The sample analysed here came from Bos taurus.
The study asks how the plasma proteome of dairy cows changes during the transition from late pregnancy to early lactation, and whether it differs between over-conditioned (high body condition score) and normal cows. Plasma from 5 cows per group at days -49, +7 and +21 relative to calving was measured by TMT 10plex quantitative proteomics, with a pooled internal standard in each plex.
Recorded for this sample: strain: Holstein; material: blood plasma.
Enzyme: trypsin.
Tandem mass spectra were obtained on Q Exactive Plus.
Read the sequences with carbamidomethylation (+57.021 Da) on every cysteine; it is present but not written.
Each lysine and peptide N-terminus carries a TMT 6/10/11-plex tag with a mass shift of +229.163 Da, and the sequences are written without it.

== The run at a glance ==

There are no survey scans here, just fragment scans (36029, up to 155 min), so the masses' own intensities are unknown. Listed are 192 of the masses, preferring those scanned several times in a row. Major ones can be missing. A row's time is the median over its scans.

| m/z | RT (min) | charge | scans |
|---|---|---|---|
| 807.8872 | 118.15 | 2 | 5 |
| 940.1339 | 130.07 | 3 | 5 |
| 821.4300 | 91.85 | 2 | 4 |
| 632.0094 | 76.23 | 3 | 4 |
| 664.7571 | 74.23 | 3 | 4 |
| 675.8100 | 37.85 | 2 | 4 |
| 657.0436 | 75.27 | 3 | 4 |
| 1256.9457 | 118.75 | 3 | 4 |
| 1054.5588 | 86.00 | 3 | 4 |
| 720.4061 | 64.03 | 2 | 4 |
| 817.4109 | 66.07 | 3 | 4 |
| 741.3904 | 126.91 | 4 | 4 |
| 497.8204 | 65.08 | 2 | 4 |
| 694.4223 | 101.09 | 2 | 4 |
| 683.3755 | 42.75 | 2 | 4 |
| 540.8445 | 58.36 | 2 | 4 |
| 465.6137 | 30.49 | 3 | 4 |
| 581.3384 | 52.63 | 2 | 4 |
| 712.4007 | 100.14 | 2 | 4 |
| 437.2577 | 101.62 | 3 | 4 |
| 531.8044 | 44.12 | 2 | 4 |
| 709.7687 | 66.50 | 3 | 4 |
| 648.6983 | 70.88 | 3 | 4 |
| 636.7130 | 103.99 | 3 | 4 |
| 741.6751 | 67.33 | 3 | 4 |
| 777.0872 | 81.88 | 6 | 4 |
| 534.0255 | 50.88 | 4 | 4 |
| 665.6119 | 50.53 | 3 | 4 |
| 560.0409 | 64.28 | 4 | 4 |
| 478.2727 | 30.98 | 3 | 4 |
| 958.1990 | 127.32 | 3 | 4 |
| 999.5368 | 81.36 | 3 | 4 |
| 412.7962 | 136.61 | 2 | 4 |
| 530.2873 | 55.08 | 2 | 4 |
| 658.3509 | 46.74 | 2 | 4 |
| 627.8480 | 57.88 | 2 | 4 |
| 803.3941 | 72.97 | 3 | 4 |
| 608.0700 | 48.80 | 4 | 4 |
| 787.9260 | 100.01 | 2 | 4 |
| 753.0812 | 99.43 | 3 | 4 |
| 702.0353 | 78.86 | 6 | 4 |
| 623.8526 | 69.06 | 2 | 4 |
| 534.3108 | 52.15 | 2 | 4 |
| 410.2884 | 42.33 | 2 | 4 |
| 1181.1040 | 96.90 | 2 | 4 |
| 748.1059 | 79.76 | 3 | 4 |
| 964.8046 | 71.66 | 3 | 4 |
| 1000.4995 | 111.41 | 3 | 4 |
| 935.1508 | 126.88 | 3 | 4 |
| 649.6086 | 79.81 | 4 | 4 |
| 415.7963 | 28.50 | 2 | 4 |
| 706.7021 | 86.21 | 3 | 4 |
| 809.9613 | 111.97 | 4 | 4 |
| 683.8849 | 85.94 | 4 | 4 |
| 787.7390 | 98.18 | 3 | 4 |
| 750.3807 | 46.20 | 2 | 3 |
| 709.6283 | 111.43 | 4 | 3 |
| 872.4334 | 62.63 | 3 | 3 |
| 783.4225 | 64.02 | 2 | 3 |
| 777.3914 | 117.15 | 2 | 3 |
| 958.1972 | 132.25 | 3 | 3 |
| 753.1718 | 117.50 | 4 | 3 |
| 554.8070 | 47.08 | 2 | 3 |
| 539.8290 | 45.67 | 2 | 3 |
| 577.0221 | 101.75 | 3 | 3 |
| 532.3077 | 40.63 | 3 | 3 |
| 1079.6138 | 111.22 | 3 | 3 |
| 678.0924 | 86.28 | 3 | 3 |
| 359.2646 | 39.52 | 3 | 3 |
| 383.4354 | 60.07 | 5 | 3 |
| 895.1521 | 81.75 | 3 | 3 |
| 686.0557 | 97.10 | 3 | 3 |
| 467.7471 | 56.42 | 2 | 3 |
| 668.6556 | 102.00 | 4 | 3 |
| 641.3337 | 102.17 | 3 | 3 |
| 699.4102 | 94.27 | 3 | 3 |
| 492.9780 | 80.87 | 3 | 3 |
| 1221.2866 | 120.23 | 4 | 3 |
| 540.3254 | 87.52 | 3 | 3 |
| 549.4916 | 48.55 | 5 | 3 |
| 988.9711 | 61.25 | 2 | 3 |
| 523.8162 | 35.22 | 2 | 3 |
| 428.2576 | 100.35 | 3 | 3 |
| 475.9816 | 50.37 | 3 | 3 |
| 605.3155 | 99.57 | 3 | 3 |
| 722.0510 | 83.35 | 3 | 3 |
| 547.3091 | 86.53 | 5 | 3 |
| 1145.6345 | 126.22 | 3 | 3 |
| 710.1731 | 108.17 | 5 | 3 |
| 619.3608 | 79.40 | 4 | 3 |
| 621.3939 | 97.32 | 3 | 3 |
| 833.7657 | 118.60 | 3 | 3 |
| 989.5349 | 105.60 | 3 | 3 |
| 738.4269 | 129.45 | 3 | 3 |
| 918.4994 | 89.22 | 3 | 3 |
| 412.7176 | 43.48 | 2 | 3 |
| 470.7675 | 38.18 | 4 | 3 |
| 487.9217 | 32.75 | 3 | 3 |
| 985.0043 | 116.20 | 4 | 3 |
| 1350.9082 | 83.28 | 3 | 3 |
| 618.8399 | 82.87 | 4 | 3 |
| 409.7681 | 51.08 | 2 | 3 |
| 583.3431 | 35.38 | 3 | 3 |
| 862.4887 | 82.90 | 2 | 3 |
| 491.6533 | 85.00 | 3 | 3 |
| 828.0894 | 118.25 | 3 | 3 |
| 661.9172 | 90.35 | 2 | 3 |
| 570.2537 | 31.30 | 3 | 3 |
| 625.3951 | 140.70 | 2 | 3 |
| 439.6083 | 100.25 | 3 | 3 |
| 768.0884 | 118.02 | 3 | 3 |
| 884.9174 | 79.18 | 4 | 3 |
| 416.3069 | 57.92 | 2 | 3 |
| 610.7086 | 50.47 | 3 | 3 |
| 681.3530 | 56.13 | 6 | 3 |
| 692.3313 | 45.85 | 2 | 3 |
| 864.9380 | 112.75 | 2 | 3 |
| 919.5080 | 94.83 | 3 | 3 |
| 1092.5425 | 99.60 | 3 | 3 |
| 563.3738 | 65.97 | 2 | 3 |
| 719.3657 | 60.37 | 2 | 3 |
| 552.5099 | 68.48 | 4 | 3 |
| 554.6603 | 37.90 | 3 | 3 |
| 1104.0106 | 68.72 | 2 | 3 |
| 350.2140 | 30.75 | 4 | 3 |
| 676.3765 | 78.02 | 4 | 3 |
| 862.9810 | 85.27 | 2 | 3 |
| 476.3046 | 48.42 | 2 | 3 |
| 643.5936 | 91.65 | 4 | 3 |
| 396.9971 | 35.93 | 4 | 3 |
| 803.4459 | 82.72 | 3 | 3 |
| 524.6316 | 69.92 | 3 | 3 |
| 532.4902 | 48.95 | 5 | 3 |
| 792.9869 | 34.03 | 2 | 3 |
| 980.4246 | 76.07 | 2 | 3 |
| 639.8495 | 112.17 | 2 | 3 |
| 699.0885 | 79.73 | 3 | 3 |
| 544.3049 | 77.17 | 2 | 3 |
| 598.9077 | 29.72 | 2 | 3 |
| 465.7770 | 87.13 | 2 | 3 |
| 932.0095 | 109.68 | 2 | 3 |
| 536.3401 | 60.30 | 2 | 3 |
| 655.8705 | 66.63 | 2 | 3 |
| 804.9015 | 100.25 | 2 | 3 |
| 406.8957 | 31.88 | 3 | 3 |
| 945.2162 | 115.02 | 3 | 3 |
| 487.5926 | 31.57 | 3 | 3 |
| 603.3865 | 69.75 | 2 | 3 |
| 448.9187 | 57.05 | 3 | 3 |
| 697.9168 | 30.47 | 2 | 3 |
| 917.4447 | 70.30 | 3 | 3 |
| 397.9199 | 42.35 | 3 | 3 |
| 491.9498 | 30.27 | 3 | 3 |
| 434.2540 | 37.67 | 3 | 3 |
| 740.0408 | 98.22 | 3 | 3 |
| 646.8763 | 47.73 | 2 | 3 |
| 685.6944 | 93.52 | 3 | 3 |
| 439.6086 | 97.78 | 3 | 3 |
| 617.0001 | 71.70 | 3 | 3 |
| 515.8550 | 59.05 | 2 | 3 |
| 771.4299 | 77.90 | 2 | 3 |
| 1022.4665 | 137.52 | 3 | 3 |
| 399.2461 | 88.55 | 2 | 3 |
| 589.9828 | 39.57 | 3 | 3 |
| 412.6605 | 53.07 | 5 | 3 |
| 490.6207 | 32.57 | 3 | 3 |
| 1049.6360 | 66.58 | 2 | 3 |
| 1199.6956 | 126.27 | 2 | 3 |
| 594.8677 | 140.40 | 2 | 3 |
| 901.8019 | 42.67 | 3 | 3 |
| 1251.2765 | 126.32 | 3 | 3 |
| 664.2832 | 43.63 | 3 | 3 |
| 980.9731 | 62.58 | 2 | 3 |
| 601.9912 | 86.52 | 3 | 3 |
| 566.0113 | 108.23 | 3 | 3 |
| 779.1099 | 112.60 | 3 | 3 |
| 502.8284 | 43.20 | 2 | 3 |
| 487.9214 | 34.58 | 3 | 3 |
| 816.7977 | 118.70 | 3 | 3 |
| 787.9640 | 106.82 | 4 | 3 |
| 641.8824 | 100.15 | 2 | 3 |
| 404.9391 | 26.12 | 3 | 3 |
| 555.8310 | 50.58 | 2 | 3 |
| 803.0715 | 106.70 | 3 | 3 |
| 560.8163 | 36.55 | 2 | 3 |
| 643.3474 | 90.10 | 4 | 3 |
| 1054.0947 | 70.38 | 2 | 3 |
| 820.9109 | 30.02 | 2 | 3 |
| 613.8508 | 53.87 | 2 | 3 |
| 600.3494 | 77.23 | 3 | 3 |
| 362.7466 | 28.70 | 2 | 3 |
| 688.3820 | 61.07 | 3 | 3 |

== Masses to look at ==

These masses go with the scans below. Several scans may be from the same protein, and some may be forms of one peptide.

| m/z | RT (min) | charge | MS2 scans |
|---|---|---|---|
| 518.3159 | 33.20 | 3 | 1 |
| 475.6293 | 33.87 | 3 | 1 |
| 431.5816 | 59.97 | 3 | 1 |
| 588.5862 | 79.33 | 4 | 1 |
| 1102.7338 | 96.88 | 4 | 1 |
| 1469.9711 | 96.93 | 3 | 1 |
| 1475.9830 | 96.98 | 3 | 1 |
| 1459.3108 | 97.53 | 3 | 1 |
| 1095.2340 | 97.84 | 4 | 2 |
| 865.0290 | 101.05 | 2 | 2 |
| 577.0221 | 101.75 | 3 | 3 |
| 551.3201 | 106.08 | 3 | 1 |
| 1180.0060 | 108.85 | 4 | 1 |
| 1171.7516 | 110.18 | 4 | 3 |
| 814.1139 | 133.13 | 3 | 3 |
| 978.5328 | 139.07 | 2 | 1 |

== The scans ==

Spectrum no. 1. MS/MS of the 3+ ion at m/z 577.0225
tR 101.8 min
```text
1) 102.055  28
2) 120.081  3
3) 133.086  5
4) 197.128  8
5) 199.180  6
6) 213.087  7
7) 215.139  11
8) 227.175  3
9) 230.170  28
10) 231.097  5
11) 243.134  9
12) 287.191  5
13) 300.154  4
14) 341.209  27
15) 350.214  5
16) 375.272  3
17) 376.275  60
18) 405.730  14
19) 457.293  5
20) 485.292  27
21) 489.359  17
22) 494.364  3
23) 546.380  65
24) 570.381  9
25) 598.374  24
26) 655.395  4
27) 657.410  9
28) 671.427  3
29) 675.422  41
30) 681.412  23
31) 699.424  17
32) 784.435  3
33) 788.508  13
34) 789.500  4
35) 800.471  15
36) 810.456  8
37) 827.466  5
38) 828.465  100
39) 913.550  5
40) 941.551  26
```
First choice: GPTLTEILEGLK
Confidence in the match: confident
Competing matches: none
From: Serpin A3-4 (SERPINA3-4, A2I7N0) (or a close relative)
Peaks accounted for:
ion	m/z
imm(E)	102.06
internal TL-H2O	197.13
internal IL-CO	199.18
internal TE-H2O	213.09
internal TL	215.14
internal IL	227.18
intact tag	230.17
internal TE	231.10
internal EI	243.13
b(1)	287.19
internal LEG	300.15
y(1)	376.28
a(3)	457.29
b(3)	485.29
y(2)	489.36
y(3)	546.38
a(4)	570.38
b(4)	598.37
y(4)-H2O	657.41
a(5)	671.43
y(4)	675.42
b(5)-H2O	681.41
b(5)	699.42
y(5)	788.51
a(6)	800.47
b(6)-H2O	810.46
b(6)	828.47
a(7)	913.55
b(7)	941.55

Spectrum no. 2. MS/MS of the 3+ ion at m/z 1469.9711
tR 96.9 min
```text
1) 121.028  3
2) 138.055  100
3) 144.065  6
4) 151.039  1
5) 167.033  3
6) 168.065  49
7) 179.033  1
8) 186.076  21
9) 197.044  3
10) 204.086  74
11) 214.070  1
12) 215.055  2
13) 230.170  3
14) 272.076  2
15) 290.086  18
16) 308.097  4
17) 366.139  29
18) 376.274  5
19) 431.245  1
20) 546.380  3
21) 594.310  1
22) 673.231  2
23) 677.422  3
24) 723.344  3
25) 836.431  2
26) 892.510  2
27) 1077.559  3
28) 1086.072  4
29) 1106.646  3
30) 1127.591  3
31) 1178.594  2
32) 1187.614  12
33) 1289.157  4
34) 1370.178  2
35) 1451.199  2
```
First choice: SNYELN(+2236.76)DTLSQMGIK
Confidence in the match: probable
Competing matches: none
From: Serpin A3-4 (SERPINA3-4, A2I7N0) (or a close relative)
Peaks accounted for:
ion	m/z
oxonium HexNAc fragment	138.06
oxonium HexNAc fragment	144.07
oxonium HexNAc-2H2O	168.07
oxonium HexNAc-H2O	186.08
oxonium HexNAc	204.09
intact tag	230.17
oxonium NeuGc-H2O	290.09
oxonium NeuGc	308.10
oxonium HexHexNAc	366.14
y(1)	376.27
b(2)	431.25
y(3)	546.38
b(3)	594.31
y(4)	677.42
b(4)	723.34
b(5)	836.43
y(6)	892.51
Y0 2+	1086.07
y(8)	1106.65
Y1 2+	1187.61
Y2 2+	1289.16
Y3 2+	1370.18
Y4 2+	1451.20

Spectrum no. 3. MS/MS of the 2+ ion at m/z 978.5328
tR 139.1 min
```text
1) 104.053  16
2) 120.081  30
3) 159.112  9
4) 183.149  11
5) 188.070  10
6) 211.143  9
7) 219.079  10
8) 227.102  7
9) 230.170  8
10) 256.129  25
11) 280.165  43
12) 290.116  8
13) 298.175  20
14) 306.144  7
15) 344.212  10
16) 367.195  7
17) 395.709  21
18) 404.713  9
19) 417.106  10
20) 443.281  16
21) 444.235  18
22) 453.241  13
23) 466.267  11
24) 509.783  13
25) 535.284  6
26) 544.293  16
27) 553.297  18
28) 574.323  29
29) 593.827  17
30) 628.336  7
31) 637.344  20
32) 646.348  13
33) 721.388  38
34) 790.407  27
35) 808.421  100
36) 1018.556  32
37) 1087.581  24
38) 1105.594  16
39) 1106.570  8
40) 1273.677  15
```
First choice: NVMFSPLSVSMALAFL
Confidence in the match: probable
Competing matches: none
From: Serpin A3-4 (SERPINA3-4, A2I7N0) (or a close relative)
Peaks accounted for:
ion	m/z
imm(M)	104.05
imm(F)	120.08
internal PL-CO	183.15
internal PL	211.14
internal SM	219.08
intact tag	230.17
internal SPL-H2O	280.17
internal SMA	290.12
internal SPL	298.18
b(1)	344.21
b(2)	443.28
b(3)	574.32
b(4)	721.39
b(5)-H2O	790.41
b(5)	808.42
b(7)	1018.56
b(8)-H2O	1087.58
b(8)	1105.59
b(10)-H2O	1273.68

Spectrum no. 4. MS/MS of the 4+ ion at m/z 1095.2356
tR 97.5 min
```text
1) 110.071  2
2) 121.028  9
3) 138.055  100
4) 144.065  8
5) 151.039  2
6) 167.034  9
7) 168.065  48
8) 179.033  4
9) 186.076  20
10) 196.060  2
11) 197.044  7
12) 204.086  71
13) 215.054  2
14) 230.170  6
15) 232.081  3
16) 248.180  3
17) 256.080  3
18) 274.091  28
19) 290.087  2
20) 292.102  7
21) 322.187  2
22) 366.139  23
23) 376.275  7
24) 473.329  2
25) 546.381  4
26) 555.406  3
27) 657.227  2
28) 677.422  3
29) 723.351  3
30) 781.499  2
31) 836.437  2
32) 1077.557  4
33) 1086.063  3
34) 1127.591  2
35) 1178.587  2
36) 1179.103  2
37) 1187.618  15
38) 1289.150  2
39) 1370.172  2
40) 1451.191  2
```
First choice: SNYELN(+2204.77)DTLSQMGIK isolated at M+2
Confidence in the match: probable
Competing matches: none
From: Serpin A3-4 (SERPINA3-4, A2I7N0) (or a close relative)
Peaks accounted for:
ion	m/z
oxonium HexNAc fragment	138.06
oxonium HexNAc fragment	144.07
oxonium HexNAc-2H2O	168.07
oxonium HexNAc-H2O	186.08
oxonium HexNAc	204.09
intact tag	230.17
oxonium NeuAc-H2O	274.09
oxonium NeuAc	292.10
oxonium HexHexNAc	366.14
y(1)	376.28
y(3)	546.38
y(4)	677.42
b(4)	723.35
b(5)	836.44
Y1 2+	1187.62
Y2 2+	1289.15
Y3 2+	1370.17

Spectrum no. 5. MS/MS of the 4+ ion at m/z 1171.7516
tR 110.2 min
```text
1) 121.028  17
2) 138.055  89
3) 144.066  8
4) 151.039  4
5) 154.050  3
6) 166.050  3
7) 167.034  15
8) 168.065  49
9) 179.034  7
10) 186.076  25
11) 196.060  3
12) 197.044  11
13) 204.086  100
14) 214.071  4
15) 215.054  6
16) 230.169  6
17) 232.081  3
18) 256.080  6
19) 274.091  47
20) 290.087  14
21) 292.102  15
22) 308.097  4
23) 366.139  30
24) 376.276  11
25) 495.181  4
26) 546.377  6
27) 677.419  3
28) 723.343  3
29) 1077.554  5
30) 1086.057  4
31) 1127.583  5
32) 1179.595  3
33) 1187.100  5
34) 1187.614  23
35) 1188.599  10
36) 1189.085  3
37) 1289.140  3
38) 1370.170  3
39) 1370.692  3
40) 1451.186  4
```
First choice: SNYELN(+2511.86)DTLSQMGIK isolated at M+1
Confidence in the match: probable
Competing matches: none
From: Serpin A3-4 (SERPINA3-4, A2I7N0) (or a close relative)
Peaks accounted for:
ion	m/z
oxonium HexNAc fragment	138.06
oxonium HexNAc fragment	144.07
oxonium HexNAc-2H2O	168.07
oxonium HexNAc-H2O	186.08
oxonium HexNAc	204.09
intact tag	230.17
oxonium NeuAc-H2O	274.09
oxonium NeuGc-H2O	290.09
oxonium NeuAc	292.10
oxonium NeuGc	308.10
oxonium HexHexNAc	366.14
y(1)	376.28
y(3)	546.38
y(4)	677.42
b(4)	723.34
Y0 2+	1086.06
Y1 2+	1187.61
Y2 2+	1289.14
Y3 2+	1370.17
Y4 2+	1451.19

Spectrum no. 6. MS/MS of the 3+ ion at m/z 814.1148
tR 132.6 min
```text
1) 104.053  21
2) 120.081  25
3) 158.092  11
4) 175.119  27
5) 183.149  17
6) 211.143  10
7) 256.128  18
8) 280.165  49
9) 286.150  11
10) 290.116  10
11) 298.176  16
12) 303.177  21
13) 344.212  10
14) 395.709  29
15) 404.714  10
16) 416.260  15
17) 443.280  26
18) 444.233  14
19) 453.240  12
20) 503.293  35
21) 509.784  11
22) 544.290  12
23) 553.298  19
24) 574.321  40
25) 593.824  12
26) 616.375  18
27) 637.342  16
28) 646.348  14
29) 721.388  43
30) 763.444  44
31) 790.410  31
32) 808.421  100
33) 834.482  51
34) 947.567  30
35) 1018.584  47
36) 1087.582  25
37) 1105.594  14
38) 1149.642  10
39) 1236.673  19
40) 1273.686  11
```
Compared with scan 3, the neutral mass is about 484.27 Da heavier. Recurring here: that scan's b(1), b(2), b(3), b(4), b(5) and b(8).
First choice: NVMFSPLSVSMALAFLSLGAR
Confidence in the match: confident
Competing matches: none
From: Serpin A3-4 (SERPINA3-4, A2I7N0) (or a close relative)
Peaks accounted for:
ion	m/z
imm(M)	104.05
imm(F)	120.08
y(1)-NH3	158.09
y(1)	175.12
internal PL-CO	183.15
internal PL	211.14
internal SPL-H2O	280.17
y(3)-NH3	286.15
internal SMA	290.12
internal SPL	298.18
y(3)	303.18
b(1)	344.21
y(4)	416.26
b(2)	443.28
y(5)	503.29
b(3)	574.32
y(6)	616.38
b(4)	721.39
y(7)	763.44
b(5)-H2O	790.41
b(5)	808.42
y(8)	834.48
y(9)	947.57
b(8)-H2O	1087.58
b(8)	1105.59
y(11)	1149.64
y(12)	1236.67
b(10)-H2O	1273.69

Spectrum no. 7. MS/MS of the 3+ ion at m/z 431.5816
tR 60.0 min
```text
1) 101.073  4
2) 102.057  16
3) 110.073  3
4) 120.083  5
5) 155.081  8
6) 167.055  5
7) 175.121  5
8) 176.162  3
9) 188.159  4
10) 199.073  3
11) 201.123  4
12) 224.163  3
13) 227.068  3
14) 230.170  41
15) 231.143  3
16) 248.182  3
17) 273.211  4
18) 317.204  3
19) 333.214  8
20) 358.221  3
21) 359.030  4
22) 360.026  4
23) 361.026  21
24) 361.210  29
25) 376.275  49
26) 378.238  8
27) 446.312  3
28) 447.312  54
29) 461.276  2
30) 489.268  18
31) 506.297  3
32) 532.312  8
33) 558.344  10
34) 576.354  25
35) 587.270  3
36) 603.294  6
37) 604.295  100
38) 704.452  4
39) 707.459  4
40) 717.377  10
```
First choice: MQDLEAK
Confidence in the match: confident
Competing matches: none
From: Serpin A3-4 (SERPINA3-4, A2I7N0) (or a close relative)
Peaks accounted for:
ion	m/z
y(2) 2+	224.16
intact tag	230.17
a(1)	333.21
b(1)	361.21
y(1)	376.28
y(2)	447.31
a(2)	461.28
b(2)	489.27
y(3)-H2O	558.34
y(3)	576.35
b(3)-NH3	587.27
b(3)	604.30
b(4)	717.38

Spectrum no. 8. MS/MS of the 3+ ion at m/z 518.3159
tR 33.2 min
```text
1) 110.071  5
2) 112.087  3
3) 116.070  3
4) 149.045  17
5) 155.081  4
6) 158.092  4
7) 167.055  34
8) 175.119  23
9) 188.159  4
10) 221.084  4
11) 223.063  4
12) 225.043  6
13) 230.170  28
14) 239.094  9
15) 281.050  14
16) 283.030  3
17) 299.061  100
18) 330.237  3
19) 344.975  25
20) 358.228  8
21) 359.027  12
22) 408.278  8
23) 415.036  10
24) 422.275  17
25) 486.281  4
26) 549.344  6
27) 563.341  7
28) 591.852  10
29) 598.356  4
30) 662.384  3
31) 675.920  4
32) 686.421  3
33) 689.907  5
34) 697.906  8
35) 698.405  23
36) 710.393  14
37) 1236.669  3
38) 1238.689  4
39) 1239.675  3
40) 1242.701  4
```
First choice: QQKPGQGPVR
Confidence in the match: confident
Competing matches: none
From: Ig-like domain-containing protein (A0AAA9SGJ8)
Peaks accounted for:
ion	m/z
imm(R-NH3)	112.09
y(1)-NH3	158.09
y(1)	175.12
intact tag	230.17
a(1)	330.24
b(1)	358.23
b(3) 2+	422.28
b(2)	486.28
b(6) 2+	563.34
b(7) 2+	591.85
y(9) 2+	598.36
b(9) 2+	689.91
y(7)	710.39

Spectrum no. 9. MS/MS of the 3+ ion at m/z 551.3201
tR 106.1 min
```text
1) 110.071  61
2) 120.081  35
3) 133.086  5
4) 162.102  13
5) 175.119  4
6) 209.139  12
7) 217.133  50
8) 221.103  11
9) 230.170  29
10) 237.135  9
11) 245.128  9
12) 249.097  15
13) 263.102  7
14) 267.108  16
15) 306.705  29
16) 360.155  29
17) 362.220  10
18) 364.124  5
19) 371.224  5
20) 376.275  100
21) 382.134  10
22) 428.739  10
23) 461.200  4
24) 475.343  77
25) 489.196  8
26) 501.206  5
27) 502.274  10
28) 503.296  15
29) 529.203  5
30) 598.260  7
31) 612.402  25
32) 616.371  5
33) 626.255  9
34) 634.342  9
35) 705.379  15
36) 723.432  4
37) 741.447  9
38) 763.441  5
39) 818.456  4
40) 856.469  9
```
Against scan 6, this peptide measures about 788.38 Da lighter. Recurring here: scan 6's y(1), y(6) and y(7).
First choice: SVSMALAFLSLGAR
Confidence in the match: probable
Competing matches: none
From: Serpin A3-4 (SERPINA3-4, A2I7N0) (or a close relative)
Peaks accounted for:
ion	m/z
imm(F)	120.08
y(1)	175.12
intact tag	230.17
b(3)	503.30
y(6)	616.37
b(4)	634.34
b(5)	705.38
y(7)	763.44
b(6)	818.46

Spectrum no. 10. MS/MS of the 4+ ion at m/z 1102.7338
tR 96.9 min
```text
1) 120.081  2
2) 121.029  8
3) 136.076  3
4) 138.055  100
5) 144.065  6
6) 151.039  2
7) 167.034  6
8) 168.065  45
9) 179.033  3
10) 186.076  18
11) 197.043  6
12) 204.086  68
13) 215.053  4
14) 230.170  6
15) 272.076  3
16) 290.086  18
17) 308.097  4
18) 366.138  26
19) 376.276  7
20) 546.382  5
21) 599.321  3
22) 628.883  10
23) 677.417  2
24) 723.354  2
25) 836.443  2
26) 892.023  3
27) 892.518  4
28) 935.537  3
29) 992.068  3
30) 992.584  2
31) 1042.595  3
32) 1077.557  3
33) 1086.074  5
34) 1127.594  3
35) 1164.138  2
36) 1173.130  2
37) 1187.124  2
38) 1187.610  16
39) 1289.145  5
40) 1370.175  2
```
First choice: SNYELN(+2236.76)DTLSQMGIK
Confidence in the match: probable
Competing matches: none
From: Serpin A3-4 (SERPINA3-4, A2I7N0) (or a close relative)
Peaks accounted for:
ion	m/z
imm(Y)	136.08
oxonium HexNAc fragment	138.06
oxonium HexNAc fragment	144.07
oxonium HexNAc-2H2O	168.07
oxonium HexNAc-H2O	186.08
oxonium HexNAc	204.09
intact tag	230.17
oxonium NeuGc-H2O	290.09
oxonium NeuGc	308.10
oxonium HexHexNAc	366.14
y(1)	376.28
y(3)	546.38
y(4)	677.42
b(4)	723.35
b(5)	836.44
y(6)	892.52
Y0 2+	1086.07
Y1 2+	1187.61
Y2 2+	1289.15
Y3 2+	1370.18

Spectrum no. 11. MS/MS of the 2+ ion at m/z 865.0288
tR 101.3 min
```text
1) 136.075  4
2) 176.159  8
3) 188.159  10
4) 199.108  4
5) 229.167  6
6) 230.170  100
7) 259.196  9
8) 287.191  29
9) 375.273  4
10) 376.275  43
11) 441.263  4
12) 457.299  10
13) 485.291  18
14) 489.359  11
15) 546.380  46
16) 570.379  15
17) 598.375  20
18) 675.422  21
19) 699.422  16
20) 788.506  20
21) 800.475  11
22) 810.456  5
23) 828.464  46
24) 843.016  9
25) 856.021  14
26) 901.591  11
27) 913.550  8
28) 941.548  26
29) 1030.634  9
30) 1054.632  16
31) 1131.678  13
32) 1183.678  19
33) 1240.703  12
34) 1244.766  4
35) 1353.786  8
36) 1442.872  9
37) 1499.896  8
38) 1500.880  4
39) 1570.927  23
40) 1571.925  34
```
The same neutral mass as scan 1, at another charge and at about the same time. The peaks in common include that scan's b(5), b(6), b(7), y(1), y(2), y(3), y(4) and y(5).
First choice: GPTLTEILEGLK
Confidence in the match: confident
Competing matches: none
From: Serpin A3-4 (SERPINA3-4, A2I7N0) (or a close relative)
Peaks accounted for:
ion	m/z
internal PT	199.11
intact tag	230.17
a(1)	259.20
b(1)	287.19
y(1)	376.28
a(3)	457.30
b(3)	485.29
y(2)	489.36
y(3)	546.38
a(4)	570.38
b(4)	598.38
y(4)	675.42
b(5)	699.42
y(5)	788.51
a(6)	800.48
b(6)-H2O	810.46
b(6)	828.46
p-H2O 2+	856.02
y(6)	901.59
a(7)	913.55
b(7)	941.55
y(7)	1030.63
b(8)	1054.63
y(8)	1131.68
b(9)	1183.68
b(10)	1240.70
y(9)	1244.77
b(11)	1353.79
y(11)	1442.87

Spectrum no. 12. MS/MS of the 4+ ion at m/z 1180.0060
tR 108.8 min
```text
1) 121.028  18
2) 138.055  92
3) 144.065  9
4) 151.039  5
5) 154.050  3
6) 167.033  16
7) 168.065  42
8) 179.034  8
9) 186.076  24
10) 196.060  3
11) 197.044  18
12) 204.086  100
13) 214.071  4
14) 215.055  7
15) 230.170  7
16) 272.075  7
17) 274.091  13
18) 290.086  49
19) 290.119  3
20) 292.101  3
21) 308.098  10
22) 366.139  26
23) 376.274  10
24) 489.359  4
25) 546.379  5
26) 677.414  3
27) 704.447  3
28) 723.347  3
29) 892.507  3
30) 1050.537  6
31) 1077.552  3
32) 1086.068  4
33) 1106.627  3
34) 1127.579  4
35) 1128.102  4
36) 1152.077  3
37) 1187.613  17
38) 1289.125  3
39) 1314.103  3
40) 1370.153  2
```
First choice: SNYELN(+2544.87)DTLSQMGIK isolated at M+1
Confidence in the match: probable
Competing matches: none
From: Serpin A3-4 (SERPINA3-4, A2I7N0) (or a close relative)
Peaks accounted for:
ion	m/z
oxonium HexNAc fragment	138.06
oxonium HexNAc fragment	144.07
oxonium HexNAc-2H2O	168.07
oxonium HexNAc-H2O	186.08
oxonium HexNAc	204.09
intact tag	230.17
oxonium NeuAc-H2O	274.09
oxonium NeuGc-H2O	290.09
oxonium NeuAc	292.10
oxonium NeuGc	308.10
oxonium HexHexNAc	366.14
y(1)	376.27
y(2)	489.36
y(3)	546.38
y(4)	677.41
b(4)	723.35
y(6)	892.51
Y0 2+	1086.07
y(8)	1106.63
Y1 2+	1187.61
Y3 2+	1370.15

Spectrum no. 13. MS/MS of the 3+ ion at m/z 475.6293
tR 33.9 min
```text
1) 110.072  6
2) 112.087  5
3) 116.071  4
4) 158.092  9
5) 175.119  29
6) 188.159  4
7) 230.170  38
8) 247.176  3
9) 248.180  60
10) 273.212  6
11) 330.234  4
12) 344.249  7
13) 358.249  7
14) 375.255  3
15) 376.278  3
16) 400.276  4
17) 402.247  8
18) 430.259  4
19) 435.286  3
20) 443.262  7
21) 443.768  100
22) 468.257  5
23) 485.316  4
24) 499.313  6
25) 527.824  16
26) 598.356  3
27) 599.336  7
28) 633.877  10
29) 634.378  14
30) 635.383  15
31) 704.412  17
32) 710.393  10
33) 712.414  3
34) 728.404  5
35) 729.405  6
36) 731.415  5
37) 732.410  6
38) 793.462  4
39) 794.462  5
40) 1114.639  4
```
Against scan 8, the neutral mass is about 128.06 Da lighter. The peaks in common include that scan's y(1) and y(7). Shifted by that mass, divided by the ion's charge: that scan's b(3) 2+ to 358.25 (b(2) 2+ here), b(6) 2+ to 499.31 (b(5) 2+ here), b(7) 2+ to 527.82 (b(6) 2+ here).
First choice: QKPGQGPVR
Confidence in the match: confident
Competing matches: none
From: Ig-like domain-containing protein (A0AAA9SGJ8)
Peaks accounted for:
ion	m/z
imm(R-NH3)	112.09
y(1)-NH3	158.09
y(1)	175.12
intact tag	230.17
a(1)	330.23
b(2) 2+	358.25
b(4) 2+	435.29
b(5) 2+	499.31
b(6) 2+	527.82
y(7)	710.39

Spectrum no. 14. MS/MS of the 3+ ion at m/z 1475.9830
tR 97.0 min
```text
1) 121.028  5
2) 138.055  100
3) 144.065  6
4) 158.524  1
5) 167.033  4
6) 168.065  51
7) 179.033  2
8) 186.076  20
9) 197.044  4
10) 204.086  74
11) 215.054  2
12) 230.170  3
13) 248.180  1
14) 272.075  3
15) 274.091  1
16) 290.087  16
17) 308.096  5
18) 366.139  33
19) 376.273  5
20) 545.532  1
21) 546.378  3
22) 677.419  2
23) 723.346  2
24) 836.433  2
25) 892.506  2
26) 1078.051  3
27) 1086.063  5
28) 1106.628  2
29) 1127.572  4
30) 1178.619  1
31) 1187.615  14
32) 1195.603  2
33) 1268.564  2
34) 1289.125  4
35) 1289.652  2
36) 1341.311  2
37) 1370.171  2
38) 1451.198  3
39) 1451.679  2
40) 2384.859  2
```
First choice: SNYELN(+2253.78)DTLSQMGIK isolated at M+1
Confidence in the match: probable
Competing matches: none
From: Serpin A3-4 (SERPINA3-4, A2I7N0) (or a close relative)
Peaks accounted for:
ion	m/z
oxonium HexNAc fragment	138.06
oxonium HexNAc fragment	144.07
oxonium HexNAc-2H2O	168.07
oxonium HexNAc-H2O	186.08
oxonium HexNAc	204.09
intact tag	230.17
oxonium NeuGc-H2O	290.09
oxonium NeuGc	308.10
oxonium HexHexNAc	366.14
y(1)	376.27
y(3)	546.38
y(4)	677.42
b(4)	723.35
b(5)	836.43
y(6)	892.51
Y0 2+	1086.06
y(8)	1106.63
Y1 2+	1187.62
Y3 2+	1370.17
Y4 2+	1451.20

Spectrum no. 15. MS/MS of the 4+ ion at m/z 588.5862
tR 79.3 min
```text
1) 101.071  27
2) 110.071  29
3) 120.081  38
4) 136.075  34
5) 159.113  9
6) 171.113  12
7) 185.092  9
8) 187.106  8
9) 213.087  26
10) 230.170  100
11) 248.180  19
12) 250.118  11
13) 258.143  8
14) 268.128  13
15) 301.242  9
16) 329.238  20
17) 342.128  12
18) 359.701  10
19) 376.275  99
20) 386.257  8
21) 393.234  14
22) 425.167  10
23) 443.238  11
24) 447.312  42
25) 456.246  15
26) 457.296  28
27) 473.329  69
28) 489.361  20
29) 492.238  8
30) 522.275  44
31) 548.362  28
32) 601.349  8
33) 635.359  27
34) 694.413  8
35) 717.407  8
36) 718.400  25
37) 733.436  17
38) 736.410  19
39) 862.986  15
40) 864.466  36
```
First choice: YELTQPTSVSVALGQTAK
Confidence in the match: confident
Competing matches: none
From: Ig-like domain-containing protein (A0AAA9SGJ8)
Peaks accounted for:
ion	m/z
imm(Q)	101.07
imm(Y)	136.08
internal SV-CO	159.11
internal VA	171.11
internal SV	187.11
intact tag	230.17
internal SVA	258.14
y(1)	376.28
b(1)	393.23
y(2)	447.31
b(2)	522.28
y(3)	548.36
b(3)	635.36
b(4)-H2O	718.40
y(5)	733.44
b(4)	736.41
b(5)	864.47

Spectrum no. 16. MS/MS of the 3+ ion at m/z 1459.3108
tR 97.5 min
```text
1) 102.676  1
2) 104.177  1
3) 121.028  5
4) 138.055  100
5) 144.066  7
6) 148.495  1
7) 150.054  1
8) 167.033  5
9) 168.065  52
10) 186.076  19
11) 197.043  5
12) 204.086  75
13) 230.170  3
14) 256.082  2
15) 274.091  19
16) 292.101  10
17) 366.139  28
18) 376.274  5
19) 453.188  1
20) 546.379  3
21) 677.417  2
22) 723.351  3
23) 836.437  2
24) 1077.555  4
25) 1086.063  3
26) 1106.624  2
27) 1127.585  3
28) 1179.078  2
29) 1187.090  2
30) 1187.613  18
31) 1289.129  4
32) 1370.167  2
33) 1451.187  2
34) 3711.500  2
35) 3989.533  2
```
First choice: SNYELN(+2204.77)DTLSQMGIK
Confidence in the match: probable
Competing matches: none
From: Serpin A3-4 (SERPINA3-4, A2I7N0) (or a close relative)
Peaks accounted for:
ion	m/z
oxonium HexNAc fragment	138.06
oxonium HexNAc fragment	144.07
oxonium HexNAc-2H2O	168.07
oxonium HexNAc-H2O	186.08
oxonium HexNAc	204.09
intact tag	230.17
oxonium NeuAc-H2O	274.09
oxonium NeuAc	292.10
oxonium HexHexNAc	366.14
y(1)	376.27
y(3)	546.38
y(4)	677.42
b(4)	723.35
b(5)	836.44
Y0 2+	1086.06
y(8)	1106.62
Y1 2+	1187.61
Y2 2+	1289.13
Y3 2+	1370.17
Y4 2+	1451.19

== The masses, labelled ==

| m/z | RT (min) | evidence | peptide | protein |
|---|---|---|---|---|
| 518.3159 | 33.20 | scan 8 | QQKPGQGPVR | Ig-like domain-containing protein (A0AAA9SGJ8) |
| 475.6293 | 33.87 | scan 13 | QKPGQGPVR | Ig-like domain-containing protein (A0AAA9SGJ8) |
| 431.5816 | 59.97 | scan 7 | MQDLEAK | SERPINA3-4 (or a close relative) |
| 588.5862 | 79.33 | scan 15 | YELTQPTSVSVALGQTAK | Ig-like domain-containing protein (A0AAA9SGJ8) |
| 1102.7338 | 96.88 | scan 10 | SNYELN(+2236.76)DTLSQMGIK | SERPINA3-4 (or a close relative) |
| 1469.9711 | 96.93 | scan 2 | SNYELN(+2236.76)DTLSQMGIK | SERPINA3-4 (or a close relative) |
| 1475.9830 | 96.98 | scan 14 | SNYELN(+2253.78)DTLSQMGIK isolated at M+1 | SERPINA3-4 (or a close relative) |
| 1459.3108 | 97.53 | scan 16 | SNYELN(+2204.77)DTLSQMGIK | SERPINA3-4 (or a close relative) |
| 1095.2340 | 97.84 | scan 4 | SNYELN(+2204.77)DTLSQMGIK isolated at M+2 | SERPINA3-4 (or a close relative) |
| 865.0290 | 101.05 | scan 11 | GPTLTEILEGLK | SERPINA3-4 (or a close relative) |
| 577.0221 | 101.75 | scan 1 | GPTLTEILEGLK | SERPINA3-4 (or a close relative) |
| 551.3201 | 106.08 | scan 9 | SVSMALAFLSLGAR | SERPINA3-4 (or a close relative) |
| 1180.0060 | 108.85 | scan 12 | SNYELN(+2544.87)DTLSQMGIK isolated at M+1 | SERPINA3-4 (or a close relative) |
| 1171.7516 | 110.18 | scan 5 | SNYELN(+2511.86)DTLSQMGIK isolated at M+1 | SERPINA3-4 (or a close relative) |
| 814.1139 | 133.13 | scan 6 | NVMFSPLSVSMALAFLSLGAR | SERPINA3-4 (or a close relative) |
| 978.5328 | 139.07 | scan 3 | NVMFSPLSVSMALAFL | SERPINA3-4 (or a close relative) |

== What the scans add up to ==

- Scans 1, 2, 3, 4, 5, 6, 7, 9, 10, 11, 12, 14 and 16: 6 peptides of Serpin A3-4 (SERPINA3-4, A2I7N0). These scans cover residues 66-98, 277-283 and 313-327 of its 411 residues. Each could also come from a close relative.
- Scans 8, 13 and 15: 3 peptides of Ig-like domain-containing protein (A0AAA9SGJ8). These scans cover residues 2-19 and 36-45 of its 103 residues.